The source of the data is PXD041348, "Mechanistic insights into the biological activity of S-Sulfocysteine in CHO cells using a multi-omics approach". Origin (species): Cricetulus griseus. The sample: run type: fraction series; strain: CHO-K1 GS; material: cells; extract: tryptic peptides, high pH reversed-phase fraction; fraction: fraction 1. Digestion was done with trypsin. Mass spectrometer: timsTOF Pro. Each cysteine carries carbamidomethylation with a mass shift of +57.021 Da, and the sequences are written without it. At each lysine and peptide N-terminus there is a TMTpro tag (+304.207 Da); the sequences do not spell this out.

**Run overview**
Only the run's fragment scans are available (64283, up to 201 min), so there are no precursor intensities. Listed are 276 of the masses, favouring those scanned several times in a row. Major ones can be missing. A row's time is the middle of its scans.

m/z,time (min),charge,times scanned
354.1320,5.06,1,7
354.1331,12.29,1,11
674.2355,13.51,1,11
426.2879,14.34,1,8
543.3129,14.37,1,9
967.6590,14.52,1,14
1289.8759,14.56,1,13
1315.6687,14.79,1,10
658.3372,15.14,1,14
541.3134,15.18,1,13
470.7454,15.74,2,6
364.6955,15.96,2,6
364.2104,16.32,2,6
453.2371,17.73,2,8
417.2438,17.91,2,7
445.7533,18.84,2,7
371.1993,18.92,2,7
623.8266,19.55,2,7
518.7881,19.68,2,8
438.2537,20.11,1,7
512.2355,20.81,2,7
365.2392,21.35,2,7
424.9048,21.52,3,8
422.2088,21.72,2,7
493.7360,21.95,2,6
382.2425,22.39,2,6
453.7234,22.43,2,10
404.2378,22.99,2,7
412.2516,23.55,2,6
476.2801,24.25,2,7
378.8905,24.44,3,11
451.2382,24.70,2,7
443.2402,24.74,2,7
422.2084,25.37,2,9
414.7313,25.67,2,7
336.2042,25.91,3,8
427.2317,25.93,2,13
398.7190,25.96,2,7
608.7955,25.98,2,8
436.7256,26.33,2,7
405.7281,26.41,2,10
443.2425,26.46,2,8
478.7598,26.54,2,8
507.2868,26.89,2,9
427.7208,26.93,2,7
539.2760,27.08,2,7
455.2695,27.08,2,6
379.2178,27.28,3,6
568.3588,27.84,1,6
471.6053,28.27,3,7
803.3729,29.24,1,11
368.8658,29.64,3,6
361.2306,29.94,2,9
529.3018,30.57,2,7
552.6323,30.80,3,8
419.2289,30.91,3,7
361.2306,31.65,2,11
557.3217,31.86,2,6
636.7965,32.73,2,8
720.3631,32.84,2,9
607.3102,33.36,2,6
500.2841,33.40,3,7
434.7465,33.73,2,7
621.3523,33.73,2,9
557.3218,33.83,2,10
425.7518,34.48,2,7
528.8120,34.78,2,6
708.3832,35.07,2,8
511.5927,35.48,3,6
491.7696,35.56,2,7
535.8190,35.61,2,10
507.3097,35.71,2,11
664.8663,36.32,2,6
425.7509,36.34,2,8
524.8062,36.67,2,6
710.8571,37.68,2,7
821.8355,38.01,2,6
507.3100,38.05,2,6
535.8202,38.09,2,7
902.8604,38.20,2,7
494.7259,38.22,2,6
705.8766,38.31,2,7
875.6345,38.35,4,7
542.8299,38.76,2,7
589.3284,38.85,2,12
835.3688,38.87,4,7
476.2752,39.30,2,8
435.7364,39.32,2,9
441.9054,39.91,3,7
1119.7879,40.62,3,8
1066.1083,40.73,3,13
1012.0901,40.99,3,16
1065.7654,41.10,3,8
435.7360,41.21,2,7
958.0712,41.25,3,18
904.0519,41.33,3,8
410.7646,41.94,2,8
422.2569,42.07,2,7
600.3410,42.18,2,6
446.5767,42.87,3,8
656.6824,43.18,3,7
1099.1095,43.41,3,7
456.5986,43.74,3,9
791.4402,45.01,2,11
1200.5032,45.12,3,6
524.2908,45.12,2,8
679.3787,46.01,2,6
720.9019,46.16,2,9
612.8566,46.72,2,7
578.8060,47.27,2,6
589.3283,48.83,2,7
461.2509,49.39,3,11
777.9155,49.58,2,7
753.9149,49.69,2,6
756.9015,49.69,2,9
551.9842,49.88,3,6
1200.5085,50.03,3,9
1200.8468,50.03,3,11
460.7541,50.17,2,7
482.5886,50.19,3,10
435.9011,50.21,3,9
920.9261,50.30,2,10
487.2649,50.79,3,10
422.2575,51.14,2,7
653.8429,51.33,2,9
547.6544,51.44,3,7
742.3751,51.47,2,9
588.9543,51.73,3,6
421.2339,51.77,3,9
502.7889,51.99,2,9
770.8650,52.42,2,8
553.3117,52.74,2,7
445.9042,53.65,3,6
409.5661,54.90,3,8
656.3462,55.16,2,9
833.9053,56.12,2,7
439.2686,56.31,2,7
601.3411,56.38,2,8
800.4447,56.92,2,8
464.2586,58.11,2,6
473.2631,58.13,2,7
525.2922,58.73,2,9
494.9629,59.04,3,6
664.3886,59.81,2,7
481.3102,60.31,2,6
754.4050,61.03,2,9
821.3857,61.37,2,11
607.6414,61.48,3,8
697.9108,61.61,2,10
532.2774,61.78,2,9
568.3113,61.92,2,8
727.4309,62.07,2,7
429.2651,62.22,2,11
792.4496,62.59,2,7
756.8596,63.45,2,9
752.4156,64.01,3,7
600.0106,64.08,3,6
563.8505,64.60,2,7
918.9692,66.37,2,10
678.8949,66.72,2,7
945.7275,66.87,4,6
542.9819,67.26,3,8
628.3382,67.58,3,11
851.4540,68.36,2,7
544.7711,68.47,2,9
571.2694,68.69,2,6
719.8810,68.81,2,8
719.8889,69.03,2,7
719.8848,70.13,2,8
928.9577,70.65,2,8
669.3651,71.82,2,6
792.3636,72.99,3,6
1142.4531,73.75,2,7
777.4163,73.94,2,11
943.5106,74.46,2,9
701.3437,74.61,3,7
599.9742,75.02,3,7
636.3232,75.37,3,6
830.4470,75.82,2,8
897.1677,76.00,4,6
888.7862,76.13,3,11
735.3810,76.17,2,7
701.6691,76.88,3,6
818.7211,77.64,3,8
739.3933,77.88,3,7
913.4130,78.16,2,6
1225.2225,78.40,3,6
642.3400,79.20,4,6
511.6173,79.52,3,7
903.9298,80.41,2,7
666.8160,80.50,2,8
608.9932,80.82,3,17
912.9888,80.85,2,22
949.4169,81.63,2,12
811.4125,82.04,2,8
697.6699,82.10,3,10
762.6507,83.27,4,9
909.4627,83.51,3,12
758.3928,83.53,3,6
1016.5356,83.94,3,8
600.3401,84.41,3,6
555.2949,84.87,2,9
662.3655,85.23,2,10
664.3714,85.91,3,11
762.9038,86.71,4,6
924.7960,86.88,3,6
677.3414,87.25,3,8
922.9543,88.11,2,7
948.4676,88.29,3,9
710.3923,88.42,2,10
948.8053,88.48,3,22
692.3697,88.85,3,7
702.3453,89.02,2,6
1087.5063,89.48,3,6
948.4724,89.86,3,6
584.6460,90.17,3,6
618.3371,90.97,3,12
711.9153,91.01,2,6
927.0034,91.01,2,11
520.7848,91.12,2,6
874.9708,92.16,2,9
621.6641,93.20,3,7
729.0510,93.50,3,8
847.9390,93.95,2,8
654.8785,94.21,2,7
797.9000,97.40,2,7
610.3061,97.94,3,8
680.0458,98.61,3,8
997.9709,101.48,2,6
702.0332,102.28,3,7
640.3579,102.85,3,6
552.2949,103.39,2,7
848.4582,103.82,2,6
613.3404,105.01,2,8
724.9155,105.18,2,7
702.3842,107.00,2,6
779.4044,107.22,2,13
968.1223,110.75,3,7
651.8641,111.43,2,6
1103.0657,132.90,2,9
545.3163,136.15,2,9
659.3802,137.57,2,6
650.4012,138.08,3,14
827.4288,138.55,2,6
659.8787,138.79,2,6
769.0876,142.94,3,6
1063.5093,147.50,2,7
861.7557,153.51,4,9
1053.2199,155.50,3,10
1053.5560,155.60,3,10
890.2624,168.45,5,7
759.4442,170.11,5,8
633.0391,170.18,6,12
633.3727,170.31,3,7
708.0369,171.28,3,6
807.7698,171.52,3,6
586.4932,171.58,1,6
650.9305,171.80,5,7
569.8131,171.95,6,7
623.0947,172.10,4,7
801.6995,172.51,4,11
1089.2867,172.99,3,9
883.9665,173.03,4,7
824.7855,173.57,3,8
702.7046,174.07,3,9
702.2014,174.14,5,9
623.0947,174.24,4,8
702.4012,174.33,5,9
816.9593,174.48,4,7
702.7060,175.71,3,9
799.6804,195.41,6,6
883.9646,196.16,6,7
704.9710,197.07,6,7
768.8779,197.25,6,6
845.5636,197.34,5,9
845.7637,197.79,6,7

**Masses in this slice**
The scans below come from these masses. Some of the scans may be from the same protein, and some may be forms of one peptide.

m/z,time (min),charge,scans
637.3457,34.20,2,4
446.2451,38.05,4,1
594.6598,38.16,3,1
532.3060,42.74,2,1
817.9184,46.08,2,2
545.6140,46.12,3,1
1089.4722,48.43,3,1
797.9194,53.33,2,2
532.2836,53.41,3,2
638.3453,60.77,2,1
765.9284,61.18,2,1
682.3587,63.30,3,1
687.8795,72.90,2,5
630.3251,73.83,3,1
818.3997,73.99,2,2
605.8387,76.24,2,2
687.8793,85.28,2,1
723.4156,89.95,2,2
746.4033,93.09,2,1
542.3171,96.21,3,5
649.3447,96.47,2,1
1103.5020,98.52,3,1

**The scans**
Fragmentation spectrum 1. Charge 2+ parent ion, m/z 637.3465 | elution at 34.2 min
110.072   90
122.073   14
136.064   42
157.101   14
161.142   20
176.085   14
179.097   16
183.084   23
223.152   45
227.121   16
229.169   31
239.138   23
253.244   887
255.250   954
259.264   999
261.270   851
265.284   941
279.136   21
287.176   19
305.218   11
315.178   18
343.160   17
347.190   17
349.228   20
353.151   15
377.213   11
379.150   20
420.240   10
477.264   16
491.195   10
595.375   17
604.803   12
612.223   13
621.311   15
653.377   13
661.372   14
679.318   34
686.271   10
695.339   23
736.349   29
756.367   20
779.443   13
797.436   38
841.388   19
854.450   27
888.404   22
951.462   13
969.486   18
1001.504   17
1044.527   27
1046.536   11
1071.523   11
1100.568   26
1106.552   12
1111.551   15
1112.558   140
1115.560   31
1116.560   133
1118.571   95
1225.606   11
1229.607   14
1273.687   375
Annotated peaks: y3+ +GSK 595.375, y5+ +SD 797.436, y6+ +G 854.450, b1+ +D 420.240, b2+ +G 477.264, b4+ +SD 679.318, b5+ +G 736.349, y4-NH3++ 347.190, parent+ 1273.687, intact tag 305.218
Match: DGSDGSK (90%)
Protein: Nucleoporin NUP188 (LOC100753702, A0A8C2MUP0)

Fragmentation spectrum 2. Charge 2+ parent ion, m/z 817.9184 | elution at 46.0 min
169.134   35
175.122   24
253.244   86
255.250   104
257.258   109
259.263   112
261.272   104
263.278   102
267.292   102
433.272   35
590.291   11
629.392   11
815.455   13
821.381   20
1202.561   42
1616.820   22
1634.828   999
Annotated peaks: y5+ 590.291, y11+ 1202.561, b1+ +Q 433.272, b3+ +PV 629.392, b5+ +AD 815.455, parent+ 1634.828
Match: QPVADTEASEQR (90%)
Protein: Nucleoporin NUP188 (LOC100753702, A0A8C2MUP0)

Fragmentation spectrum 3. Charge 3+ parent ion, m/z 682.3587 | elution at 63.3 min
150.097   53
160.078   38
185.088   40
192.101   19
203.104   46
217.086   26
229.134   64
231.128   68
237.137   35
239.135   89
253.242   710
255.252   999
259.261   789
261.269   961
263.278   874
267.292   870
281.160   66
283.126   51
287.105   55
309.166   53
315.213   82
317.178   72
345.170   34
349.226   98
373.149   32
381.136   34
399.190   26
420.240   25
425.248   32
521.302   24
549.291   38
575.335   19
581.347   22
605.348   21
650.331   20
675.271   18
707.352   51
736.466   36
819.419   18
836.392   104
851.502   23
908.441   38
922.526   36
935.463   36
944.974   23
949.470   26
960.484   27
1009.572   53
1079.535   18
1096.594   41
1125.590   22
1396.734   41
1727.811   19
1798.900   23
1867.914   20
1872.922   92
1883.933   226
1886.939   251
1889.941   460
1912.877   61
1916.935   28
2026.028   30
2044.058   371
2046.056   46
Annotated peaks: y3+ +EKR 736.466, y4+ +D 851.502, y5+ +A 922.526, y6+ +S 1009.572, y7+ +S 1096.594, y8++ +L 605.348, b1+ +D 420.240, b2+ +E 549.291, b3+ +T 650.331, b4+ +G 707.352, b5+ +E 836.392, b6+ +L 949.470
Match: DETGELSSADEKR (90%)
Protein: Regulator of nonsense transcripts 1 (Upf1, A0A9J7F8A5)

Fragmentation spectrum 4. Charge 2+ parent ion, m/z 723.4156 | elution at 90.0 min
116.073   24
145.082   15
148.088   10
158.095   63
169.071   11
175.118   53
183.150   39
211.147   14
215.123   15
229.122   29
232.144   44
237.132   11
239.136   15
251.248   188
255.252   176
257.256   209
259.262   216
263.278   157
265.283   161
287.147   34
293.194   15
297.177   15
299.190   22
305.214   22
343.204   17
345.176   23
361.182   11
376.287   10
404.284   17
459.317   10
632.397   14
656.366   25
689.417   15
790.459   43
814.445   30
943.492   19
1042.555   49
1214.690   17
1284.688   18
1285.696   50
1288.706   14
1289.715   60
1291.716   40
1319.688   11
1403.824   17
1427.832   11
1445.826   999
Annotated peaks: y1+ +R 175.118, y2+ +G 232.144, y6+ 656.366, y8+ +GT 814.445, y9+ +E 943.492, y10+ +V 1042.555, b1+ +V 404.284, b3+ +VE 632.397, b4+ +G 689.417, b5+ +T 790.459, b9+ 1214.690, y1-NH3+ 158.095, a1+ 376.287, parent+ 1445.826, intact tag 305.214
Match: VVEGTPLVDGR (90%)
Protein: Delta(14)-sterol reductase LBR (Lbr, G3GRA0)

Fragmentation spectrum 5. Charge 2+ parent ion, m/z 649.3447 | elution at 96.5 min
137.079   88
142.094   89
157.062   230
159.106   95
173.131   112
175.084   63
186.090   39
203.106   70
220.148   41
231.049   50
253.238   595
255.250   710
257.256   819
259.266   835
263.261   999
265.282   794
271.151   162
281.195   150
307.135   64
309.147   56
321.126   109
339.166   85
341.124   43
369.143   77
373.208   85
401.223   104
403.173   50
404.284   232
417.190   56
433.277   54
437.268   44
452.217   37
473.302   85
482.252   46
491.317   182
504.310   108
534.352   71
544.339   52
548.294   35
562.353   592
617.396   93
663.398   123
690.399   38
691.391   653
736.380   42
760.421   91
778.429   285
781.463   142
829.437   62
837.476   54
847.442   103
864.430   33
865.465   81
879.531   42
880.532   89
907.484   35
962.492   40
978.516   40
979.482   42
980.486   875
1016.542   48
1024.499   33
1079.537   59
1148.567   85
Annotated peaks: b1+ +V 404.284, b2+ +S 491.317, b3+ +A 562.353, b4+ +E 691.391, b5+ +S 778.429, b6+ +S 865.465, b7+ +D 980.486, b2-H2O+ 473.302, b3-H2O+ 544.339, b5-H2O+ 760.421, b6-H2O+ 847.442, b9-H2O+ 1148.567, a3+ 534.352, a4+ 663.398
Match: VSAESSDVSL (99%)
Protein: MHC class I antigen Hm1-C3 (LOC100689011, Q8MHC3)

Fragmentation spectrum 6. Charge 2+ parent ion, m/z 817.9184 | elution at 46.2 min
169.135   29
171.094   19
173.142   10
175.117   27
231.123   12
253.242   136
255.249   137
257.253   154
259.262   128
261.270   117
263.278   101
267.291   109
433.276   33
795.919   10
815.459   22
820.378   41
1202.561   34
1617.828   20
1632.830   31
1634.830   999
The same precursor as scan 2 and at about the same time. Shared peaks include scan 2's b1+, b5+ and y11+.
Annotated peaks: y1+ +R 175.117, y7+ 820.378, y11+ 1202.561, b1+ +Q 433.276, b5+ 815.459, parent+ 1634.830
Match: QPVADTEASEQR (90%)
Protein: Nucleoporin NUP188 (LOC100753702, A0A8C2MUP0)

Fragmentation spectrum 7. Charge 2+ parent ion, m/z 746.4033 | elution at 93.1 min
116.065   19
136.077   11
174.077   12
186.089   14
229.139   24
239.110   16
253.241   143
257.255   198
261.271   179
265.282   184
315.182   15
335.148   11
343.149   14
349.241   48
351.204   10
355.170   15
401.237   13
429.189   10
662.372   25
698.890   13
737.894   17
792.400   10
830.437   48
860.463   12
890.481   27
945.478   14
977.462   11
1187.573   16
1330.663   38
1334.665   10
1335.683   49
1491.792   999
Annotated peaks: y6++ 351.204, y7+ +E 830.437, y8+ +D 945.478, b3+ +EID 662.372, b5+ +EV 890.481, parent-NH3++ 737.894
Match: EIDEVIGQER (90%)
Protein: Cytochrome P450 (LOC100750508, G3I0F2)

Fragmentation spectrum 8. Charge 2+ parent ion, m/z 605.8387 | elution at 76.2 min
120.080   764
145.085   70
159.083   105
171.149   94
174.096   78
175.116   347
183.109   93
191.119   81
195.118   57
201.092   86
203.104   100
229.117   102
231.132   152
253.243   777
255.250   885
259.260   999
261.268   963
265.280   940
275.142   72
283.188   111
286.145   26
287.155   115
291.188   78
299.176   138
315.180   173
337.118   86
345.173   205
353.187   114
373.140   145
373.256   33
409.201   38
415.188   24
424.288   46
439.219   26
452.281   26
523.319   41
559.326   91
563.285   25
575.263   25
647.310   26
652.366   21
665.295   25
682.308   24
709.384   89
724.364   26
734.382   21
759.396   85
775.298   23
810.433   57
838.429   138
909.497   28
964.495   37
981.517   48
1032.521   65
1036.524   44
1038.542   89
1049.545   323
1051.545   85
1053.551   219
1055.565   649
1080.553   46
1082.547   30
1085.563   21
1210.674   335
Annotated peaks: y1+ +R 175.116, y3+ +VV 373.256, y5+ +GE 559.326, y7+ +AE 759.396, b1+ +F 452.281, b2+ +A 523.319, b3+ +E 652.366, b4+ +G 709.384, b5+ +E 838.429, a1+ 424.288, a5+ 810.433, parent+ 1210.674, imm. F 120.080
Match: FAEGEVVR (99%)
Protein: Delta(14)-sterol reductase LBR (Lbr, G3GRA0)

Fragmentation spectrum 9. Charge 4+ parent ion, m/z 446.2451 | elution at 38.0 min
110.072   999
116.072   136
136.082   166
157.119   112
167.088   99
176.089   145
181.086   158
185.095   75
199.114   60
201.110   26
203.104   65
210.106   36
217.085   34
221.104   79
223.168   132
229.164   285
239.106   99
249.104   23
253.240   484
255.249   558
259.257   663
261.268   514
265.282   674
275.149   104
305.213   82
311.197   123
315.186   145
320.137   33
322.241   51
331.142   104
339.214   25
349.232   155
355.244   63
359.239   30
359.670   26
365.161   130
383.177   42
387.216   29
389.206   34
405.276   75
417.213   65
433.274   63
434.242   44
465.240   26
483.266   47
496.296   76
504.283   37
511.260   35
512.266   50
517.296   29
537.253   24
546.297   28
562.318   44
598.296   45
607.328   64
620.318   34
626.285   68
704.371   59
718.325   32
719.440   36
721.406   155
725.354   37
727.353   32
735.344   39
Annotated peaks: y3+ +ALR 359.239, y4+ +H 496.296, y6+ +PQ 721.406, b1+ +Q 433.274, b2+ +E 562.318, y5-NH3+ 607.328, y6-NH3+ 704.371, a1+ 405.276, imm. H 110.072, intact tag 305.213
Match: QEVDERPQHALR (45%)
Protein: Phosphatidylethanolamine-binding protein 1 (Pebp1, A0A8C2MPJ6), if the peptide is right

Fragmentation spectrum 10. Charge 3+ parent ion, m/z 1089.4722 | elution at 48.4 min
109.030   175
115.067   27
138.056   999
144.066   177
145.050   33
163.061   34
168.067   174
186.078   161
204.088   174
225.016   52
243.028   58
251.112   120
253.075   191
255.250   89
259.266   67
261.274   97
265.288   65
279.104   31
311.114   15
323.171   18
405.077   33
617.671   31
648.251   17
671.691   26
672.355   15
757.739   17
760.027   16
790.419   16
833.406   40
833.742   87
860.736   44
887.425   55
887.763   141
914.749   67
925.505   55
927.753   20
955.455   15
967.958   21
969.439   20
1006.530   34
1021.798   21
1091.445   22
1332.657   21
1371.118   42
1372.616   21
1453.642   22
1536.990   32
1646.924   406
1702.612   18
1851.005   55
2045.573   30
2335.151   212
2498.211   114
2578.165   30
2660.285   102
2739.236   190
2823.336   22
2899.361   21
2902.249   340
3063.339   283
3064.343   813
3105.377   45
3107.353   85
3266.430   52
Annotated peaks: -
Match: unassigned

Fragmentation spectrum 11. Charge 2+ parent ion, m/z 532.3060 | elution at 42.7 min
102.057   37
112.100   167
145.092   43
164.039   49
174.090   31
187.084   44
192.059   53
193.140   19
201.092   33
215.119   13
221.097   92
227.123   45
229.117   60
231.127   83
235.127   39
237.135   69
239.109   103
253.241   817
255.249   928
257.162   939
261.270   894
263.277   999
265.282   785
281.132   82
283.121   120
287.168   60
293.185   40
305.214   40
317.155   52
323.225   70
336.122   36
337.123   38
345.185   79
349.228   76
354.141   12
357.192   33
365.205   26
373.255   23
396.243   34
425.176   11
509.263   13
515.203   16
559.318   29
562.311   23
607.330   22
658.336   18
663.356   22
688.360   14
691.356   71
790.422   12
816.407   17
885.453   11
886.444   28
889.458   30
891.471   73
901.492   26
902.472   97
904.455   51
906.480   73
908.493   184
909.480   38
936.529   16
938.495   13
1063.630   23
Relative to scan 8, the neutral mass is about 147.07 Da lighter. The peaks in common include that scan's y3+ and y5+. Shifted by that mass: scan 8's b4+ to 562.311 (b3+ here), b5+ to 691.356 (b4+ here).
Annotated peaks: y3+ +VVR 373.255, y5+ +GE 559.318, y6+ +E 688.360, b3+ +AEG 562.311, b4+ +E 691.356, b5+ +V 790.422, y2-NH3+ 257.162, intact tag 305.214
Match: AEGEVVR (65%)
Protein: Delta(14)-sterol reductase LBR (Lbr, G3GRA0), if the peptide is right

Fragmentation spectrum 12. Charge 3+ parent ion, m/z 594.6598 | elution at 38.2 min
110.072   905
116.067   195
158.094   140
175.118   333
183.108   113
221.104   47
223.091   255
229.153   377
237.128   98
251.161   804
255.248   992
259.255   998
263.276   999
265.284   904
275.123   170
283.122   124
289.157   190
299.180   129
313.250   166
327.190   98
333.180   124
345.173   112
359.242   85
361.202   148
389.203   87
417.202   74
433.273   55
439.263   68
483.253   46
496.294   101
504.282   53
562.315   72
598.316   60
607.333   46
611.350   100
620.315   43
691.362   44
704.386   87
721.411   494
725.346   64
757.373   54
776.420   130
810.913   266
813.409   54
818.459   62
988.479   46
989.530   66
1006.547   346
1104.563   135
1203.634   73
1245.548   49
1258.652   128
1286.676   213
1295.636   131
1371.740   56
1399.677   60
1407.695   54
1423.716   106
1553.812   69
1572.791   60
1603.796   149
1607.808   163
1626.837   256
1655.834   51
Annotated peaks: y1+ +R 175.118, y3+ +AL 359.242, y4+ +H 496.294, y6+ +PQ 721.411, y6++ 361.202, y7++ +R 439.263, y8+ +E 1006.547, b1+ +Q 433.273, b2+ +E 562.315, b4+ +VD 776.420, b8+ 1286.676, b9+ +H 1423.716, y1-NH3+ 158.094, y5-NH3+ 607.333, y6-NH3+ 704.386, y8-NH3+ 989.530, y9-NH3+ 1104.563, y10-NH3+ 1203.634, imm. H 110.072
Match: QEVDERPQHALR (99%)
Protein: Phosphatidylethanolamine-binding protein 1 (Pebp1, A0A8C2MPJ6)

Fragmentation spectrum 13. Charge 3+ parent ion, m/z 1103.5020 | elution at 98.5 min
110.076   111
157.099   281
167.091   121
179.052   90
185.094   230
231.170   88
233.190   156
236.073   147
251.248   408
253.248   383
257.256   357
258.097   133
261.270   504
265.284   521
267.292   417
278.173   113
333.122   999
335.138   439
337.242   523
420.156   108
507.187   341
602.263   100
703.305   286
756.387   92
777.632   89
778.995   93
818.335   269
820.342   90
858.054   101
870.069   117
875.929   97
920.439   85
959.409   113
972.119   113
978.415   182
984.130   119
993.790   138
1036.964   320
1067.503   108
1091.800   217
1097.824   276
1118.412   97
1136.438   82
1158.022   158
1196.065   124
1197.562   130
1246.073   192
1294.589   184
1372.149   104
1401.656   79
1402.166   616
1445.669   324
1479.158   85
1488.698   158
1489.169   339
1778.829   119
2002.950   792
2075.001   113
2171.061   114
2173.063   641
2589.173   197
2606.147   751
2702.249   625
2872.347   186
Annotated peaks: y2+ +CG 236.073, y3+ +P 333.122, y4+ +S 420.156, y5+ +S 507.187, y7+ +PV 703.305, y8+ +D 818.335, y11+ +CGT 1136.438, b17+ 2002.950, b19+ +AV 2173.063, b22++ +CGT 1246.073, b23+ +D 2606.147, b25++ +PV 1401.656, b27++ +SS 1488.698, y11-H2O+ 1118.412, b20-H2O++ 1158.022, b23-NH3+ 2589.173, b23-H2O++ 1294.589, b26-NH3+ 2872.347, parent-NH3+++ 1097.824
Match: LDSECSLQGGTTHSPGAAVCGTDPVSSPCG (90%)
Protein: Chloride channel CLIC-like protein 1 (Clcc1, A0A9J7FA35)

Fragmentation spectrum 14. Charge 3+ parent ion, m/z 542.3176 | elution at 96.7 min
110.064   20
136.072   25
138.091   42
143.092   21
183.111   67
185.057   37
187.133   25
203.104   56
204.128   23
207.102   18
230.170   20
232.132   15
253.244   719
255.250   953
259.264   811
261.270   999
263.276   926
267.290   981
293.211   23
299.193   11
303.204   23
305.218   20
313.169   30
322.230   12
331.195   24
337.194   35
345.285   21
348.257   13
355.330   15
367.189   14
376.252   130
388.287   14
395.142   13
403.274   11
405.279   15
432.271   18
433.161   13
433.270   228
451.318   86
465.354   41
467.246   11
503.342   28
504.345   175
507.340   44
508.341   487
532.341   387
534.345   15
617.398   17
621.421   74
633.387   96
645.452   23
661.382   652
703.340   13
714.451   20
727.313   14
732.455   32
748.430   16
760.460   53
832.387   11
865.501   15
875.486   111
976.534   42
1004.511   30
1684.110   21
Annotated peaks: y1+ +K 451.318, y2+ +G 508.341, y3+ +L 621.421, y5+ +DE 865.501, b1+ +A 376.252, b2+ +G 433.270, b3+ +V 532.341, b4+ +E 661.382, b5+ +V 760.460, b6+ +D 875.486, b7+ +E 1004.511, y4-H2O+ 732.455, a1+ 348.257, a2+ 405.279, a3+ 504.345, a4+ 633.387
Match: AGVEVDELGK (99%)
Protein: Phosphatidylethanolamine-binding protein 1 (Pebp1, A0A8C2MPJ6)

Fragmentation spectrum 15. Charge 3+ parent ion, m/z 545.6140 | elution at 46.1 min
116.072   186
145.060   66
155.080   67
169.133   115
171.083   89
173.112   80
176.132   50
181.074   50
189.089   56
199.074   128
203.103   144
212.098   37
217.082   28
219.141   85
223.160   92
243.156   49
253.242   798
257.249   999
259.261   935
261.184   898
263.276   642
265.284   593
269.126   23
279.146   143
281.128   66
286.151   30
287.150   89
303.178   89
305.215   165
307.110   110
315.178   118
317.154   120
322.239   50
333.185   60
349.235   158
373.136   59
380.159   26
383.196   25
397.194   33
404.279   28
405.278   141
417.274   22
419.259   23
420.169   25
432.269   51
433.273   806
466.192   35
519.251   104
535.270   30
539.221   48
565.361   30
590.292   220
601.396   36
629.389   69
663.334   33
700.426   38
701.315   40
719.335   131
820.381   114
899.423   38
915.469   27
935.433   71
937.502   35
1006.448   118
The same neutral mass as scan 2, at another charge and at about the same time. Shared peaks include that scan's b1+, b3+ and y5+.
Annotated peaks: y2+ +QR 303.178, y4+ +SE 519.251, y5+ +A 590.292, y6+ +E 719.335, y7+ +T 820.381, y9+ +AD 1006.448, b1+ +Q 433.273, b3+ +PV 629.389, b4+ +A 700.426, y2-NH3+ 286.151, y6-H2O+ 701.315, a1+ 405.278, a3+ 601.396, intact tag 305.215
Match: QPVADTEASEQR (99%)
Protein: Nucleoporin NUP188 (LOC100753702, A0A8C2MUP0)

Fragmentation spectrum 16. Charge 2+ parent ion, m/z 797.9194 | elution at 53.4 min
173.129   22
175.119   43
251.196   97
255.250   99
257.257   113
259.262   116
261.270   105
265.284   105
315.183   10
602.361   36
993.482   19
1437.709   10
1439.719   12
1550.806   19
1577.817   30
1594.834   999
Annotated peaks: y1+ +R 175.119, y5+ 602.361, b6+ 993.482, parent+ 1594.834
Match: ESQTQDNITVR (60%)
Protein: Regulator of nonsense transcripts 1 (Upf1, A0A9J7F8A5), if the peptide is right

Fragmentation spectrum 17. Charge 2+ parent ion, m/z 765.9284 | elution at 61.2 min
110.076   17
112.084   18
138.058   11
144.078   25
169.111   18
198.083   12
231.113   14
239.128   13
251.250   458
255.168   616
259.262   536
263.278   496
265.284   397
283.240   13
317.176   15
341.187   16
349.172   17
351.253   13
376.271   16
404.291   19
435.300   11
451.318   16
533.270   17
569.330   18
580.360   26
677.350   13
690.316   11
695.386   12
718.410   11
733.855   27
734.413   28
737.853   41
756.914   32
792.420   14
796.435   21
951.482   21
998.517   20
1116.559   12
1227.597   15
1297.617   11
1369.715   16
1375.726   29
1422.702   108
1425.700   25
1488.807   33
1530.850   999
Annotated peaks: y1+ +K 451.318, y2+ +E 580.360, y3+ +D 695.386, y4+ +T 796.435, b6+ 951.482, parent-H2O++ 756.914, parent+ 1530.850
Match: VETTTDEK (80%)
Protein: PEST proteolytic signal-containing nuclear protein (I79_013801, G3HSH0), if the peptide is right

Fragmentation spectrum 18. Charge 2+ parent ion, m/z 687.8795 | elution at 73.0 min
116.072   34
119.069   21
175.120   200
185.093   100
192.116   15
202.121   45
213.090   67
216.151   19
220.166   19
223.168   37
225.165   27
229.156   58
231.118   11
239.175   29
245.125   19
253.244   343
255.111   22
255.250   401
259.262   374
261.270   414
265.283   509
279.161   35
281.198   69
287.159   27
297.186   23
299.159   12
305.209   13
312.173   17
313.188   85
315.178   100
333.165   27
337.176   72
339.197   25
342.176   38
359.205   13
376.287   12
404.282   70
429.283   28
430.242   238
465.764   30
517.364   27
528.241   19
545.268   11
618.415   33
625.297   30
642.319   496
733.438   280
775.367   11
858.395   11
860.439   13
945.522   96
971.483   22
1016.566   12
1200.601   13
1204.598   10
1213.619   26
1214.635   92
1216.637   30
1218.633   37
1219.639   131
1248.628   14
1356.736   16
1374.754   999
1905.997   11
Annotated peaks: y1+ +R 175.120, y3+ +PS 359.205, y4+ +A 430.242, y5+ +D 545.268, y6+ +P 642.319, y8+ +TD 858.395, y9+ +L 971.483, b1+ +V 404.282, b2+ +L 517.364, b3+ +T 618.415, b4+ +D 733.438, b6+ +PD 945.522, b7+ +A 1016.566, y2-NH3+ 245.125, y3-NH3+ 342.176, y5-NH3+ 528.241, y6-NH3+ 625.297, a1+ 376.287, parent+ 1374.754
Match: VLTDPDAPSR (99%)
Protein: Phosphatidylethanolamine-binding protein 1 (Pebp1, A0A8C2MPJ6)

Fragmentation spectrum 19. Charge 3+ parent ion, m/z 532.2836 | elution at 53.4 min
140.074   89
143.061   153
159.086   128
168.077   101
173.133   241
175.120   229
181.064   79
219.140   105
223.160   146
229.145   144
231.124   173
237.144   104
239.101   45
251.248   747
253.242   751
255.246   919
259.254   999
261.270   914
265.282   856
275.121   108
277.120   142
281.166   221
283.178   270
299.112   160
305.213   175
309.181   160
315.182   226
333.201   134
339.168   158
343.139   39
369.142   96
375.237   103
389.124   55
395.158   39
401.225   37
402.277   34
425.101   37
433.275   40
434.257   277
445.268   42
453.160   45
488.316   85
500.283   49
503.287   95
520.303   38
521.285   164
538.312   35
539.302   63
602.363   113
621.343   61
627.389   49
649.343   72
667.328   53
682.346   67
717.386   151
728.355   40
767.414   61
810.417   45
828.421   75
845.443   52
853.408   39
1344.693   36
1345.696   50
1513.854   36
Annotated peaks: y1+ +R 175.120, y3+ +TV 375.237, y4+ +I 488.316, y5+ +N 602.363, y6+ +D 717.386, y7+ +Q 845.443, b1+ +E 434.257, b2+ +S 521.285, b3+ +Q 649.343, y7-NH3+ 828.421, b2-H2O+ 503.287, a3+ 621.343, intact tag 305.213
Match: ESQTQDNITVR (90%)
Protein: Regulator of nonsense transcripts 1 (Upf1, A0A9J7F8A5)

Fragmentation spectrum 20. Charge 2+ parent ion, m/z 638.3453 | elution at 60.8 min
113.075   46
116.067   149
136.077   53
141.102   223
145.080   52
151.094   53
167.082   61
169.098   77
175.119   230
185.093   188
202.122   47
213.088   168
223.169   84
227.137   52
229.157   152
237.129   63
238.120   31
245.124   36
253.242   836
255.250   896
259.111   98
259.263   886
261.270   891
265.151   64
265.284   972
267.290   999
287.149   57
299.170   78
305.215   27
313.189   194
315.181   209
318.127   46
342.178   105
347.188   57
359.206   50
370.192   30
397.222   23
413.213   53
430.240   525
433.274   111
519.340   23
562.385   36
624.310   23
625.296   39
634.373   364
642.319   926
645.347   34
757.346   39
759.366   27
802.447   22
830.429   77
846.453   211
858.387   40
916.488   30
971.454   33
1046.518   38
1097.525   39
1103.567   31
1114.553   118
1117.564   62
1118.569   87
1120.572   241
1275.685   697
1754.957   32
Against scan 18, this peptide measures about 99.07 Da lighter. Recurring here: scan 18's y1+, y3+, y4+, y6+ and y8+. Moved by the same mass: scan 18's b3+ to 519.340 (b2+ here), b4+ to 634.373 (b3+ here), b6+ to 846.453 (b5+ here).
Annotated peaks: y1+ +R 175.119, y3+ +PS 359.206, y4+ +A 430.240, y6+ +PD 642.319, y7+ +D 757.346, y8+ +T 858.387, b2+ +LT 519.340, b3+ +D 634.373, b5+ +PD 846.453, y2-NH3+ 245.124, y3-NH3+ 342.178, y4-NH3+ 413.213, y6-H2O+ 624.310, y6-NH3+ 625.296, parent+ 1275.685, intact tag 305.215
Match: LTDPDAPSR (99%)
Protein: Phosphatidylethanolamine-binding protein 1 (Pebp1, A0A8C2MPJ6)

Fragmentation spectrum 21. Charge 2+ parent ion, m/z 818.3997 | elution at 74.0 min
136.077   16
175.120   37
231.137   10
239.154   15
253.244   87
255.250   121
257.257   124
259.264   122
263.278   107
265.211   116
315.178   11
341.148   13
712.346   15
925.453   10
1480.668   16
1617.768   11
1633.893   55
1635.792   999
Annotated peaks: y1+ +R 175.120, b3+ +DYE 712.346, parent+ 1635.792, imm. Y 136.077
Match: DYESQSNSVFR (60%)
Protein: Chloride channel CLIC-like protein 1 (Clcc1, A0A9J7FA35), if the peptide is right

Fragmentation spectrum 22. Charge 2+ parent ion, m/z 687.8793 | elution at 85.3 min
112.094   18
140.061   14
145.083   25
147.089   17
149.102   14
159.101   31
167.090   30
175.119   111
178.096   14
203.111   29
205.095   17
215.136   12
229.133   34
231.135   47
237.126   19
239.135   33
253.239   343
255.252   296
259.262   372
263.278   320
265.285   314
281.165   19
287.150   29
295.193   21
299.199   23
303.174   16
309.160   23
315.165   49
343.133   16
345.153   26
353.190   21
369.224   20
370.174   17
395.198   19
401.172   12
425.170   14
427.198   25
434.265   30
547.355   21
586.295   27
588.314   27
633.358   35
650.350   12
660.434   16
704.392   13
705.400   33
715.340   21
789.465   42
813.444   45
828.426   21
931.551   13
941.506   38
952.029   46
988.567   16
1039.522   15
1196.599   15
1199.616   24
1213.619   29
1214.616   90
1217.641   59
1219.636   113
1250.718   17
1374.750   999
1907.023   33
Annotated peaks: y1+ +R 175.119, y6+ 586.295, y7+ +E 715.340, y8+ +L 828.426, y9+ +L 941.506, b1+ +E 434.265, b3+ +LL 660.434, b4+ +E 789.465, b6+ +AA 931.551, b7+ +G 988.567, y3-NH3+ 370.174, y4-NH3+ 427.198
Match: ELLEAAGPDR (90%)
Protein: Zinc finger CCCH type, antiviral 1 (Zc3hav1, G3HH79)

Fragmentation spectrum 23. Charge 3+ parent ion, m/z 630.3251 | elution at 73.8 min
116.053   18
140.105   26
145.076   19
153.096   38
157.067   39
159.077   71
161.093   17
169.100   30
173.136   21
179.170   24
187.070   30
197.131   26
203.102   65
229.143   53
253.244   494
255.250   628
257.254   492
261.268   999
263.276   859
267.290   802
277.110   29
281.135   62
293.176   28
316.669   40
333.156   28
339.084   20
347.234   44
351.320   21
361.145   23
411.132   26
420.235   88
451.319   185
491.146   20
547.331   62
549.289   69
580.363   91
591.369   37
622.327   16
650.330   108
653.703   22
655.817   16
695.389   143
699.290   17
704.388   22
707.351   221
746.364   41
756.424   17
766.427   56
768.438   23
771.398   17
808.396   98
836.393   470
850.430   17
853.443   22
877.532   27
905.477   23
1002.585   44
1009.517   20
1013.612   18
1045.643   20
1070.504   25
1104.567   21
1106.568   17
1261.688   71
Against scan 3, the neutral mass is about 156.10 Da lighter. The peaks in common include scan 3's b1+, b2+, b3+, b4+ and b5+. Moved by the same mass: that scan's y3+ to 580.363 (y2+ here), y4+ to 695.389 (y3+ here), y5+ to 766.427 (y4+ here).
Annotated peaks: y1+ +K 451.319, y2+ +E 580.363, y3+ +D 695.389, y4+ +A 766.427, b1+ +D 420.235, b2+ +E 549.289, b3+ +T 650.330, b4+ +G 707.351, b5+ +E 836.393, a3+ 622.327, a5+ 808.396
Match: DETGELSSADEK (99%)
Protein: Regulator of nonsense transcripts 1 (Upf1, A0A9J7F8A5)

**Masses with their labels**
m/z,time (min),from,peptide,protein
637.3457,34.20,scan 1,DGSDGSK,Nucleoporin NUP188 (A0A8C2MUP0)
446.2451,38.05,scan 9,QEVDERPQHALR (only a guess),"Pebp1, if the peptide is right"
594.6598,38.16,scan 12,QEVDERPQHALR,Pebp1
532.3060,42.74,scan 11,AEGEVVR (uncertain),"Lbr, if the peptide is right"
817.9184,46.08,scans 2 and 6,QPVADTEASEQR,Nucleoporin NUP188 (A0A8C2MUP0)
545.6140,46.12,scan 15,QPVADTEASEQR,Nucleoporin NUP188 (A0A8C2MUP0)
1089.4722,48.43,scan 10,not assigned,-
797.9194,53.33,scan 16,ESQTQDNITVR (uncertain),"Upf1, if the peptide is right"
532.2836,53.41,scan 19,ESQTQDNITVR,Upf1
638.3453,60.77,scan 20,LTDPDAPSR,Pebp1
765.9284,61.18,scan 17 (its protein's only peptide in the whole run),VETTTDEK (uncertain),"PEST proteolytic signal-containing nuclear protein (G3HSH0), if the peptide is right (rests on one peptide)"
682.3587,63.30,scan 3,DETGELSSADEKR,Upf1
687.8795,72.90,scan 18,VLTDPDAPSR,Pebp1
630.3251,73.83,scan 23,DETGELSSADEK,Upf1
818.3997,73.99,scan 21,DYESQSNSVFR (uncertain),"Clcc1, if the peptide is right"
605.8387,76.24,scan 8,FAEGEVVR,Lbr
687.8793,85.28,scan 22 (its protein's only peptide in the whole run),ELLEAAGPDR,Zc3hav1 (rests on one peptide)
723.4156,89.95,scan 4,VVEGTPLVDGR,Lbr
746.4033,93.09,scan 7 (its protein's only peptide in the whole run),EIDEVIGQER,Cytochrome P450 (G3I0F2) (rests on one peptide)
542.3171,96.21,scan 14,AGVEVDELGK,Pebp1
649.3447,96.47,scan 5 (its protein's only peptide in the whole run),VSAESSDVSL,MHC class I antigen Hm1-C3 (Q8MHC3) (rests on one peptide)
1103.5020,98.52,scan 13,LDSECSLQGGTTHSPGAAVCGTDPVSSPCG,Clcc1

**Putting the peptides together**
- Scans 1, 2, 6 and 15: 2 peptides of Nucleoporin NUP188 (LOC100753702, A0A8C2MUP0). These scans cover residues 1008-1014 and 1611-1622 of its 1826 residues.
- Scans 3, 19 and 23: 3 peptides of Regulator of nonsense transcripts 1 (Upf1, A0A9J7F8A5). These scans cover residues 317-327 and 595-607 of its 1131 residues. Scan 16 may belong here too.
- Scans 4 and 8: 2 peptides of Delta(14)-sterol reductase LBR (Lbr, G3GRA0). These scans cover residues 6-13 and 284-294 of its 619 residues. Scan 11 may belong here too.
- Scans 12, 14, 18 and 20: 4 peptides of Phosphatidylethanolamine-binding protein 1 (Pebp1, A0A8C2MPJ6). These scans cover residues 15-26, 30-39 and 67-76 of its 207 residues. Scan 9 may belong here too.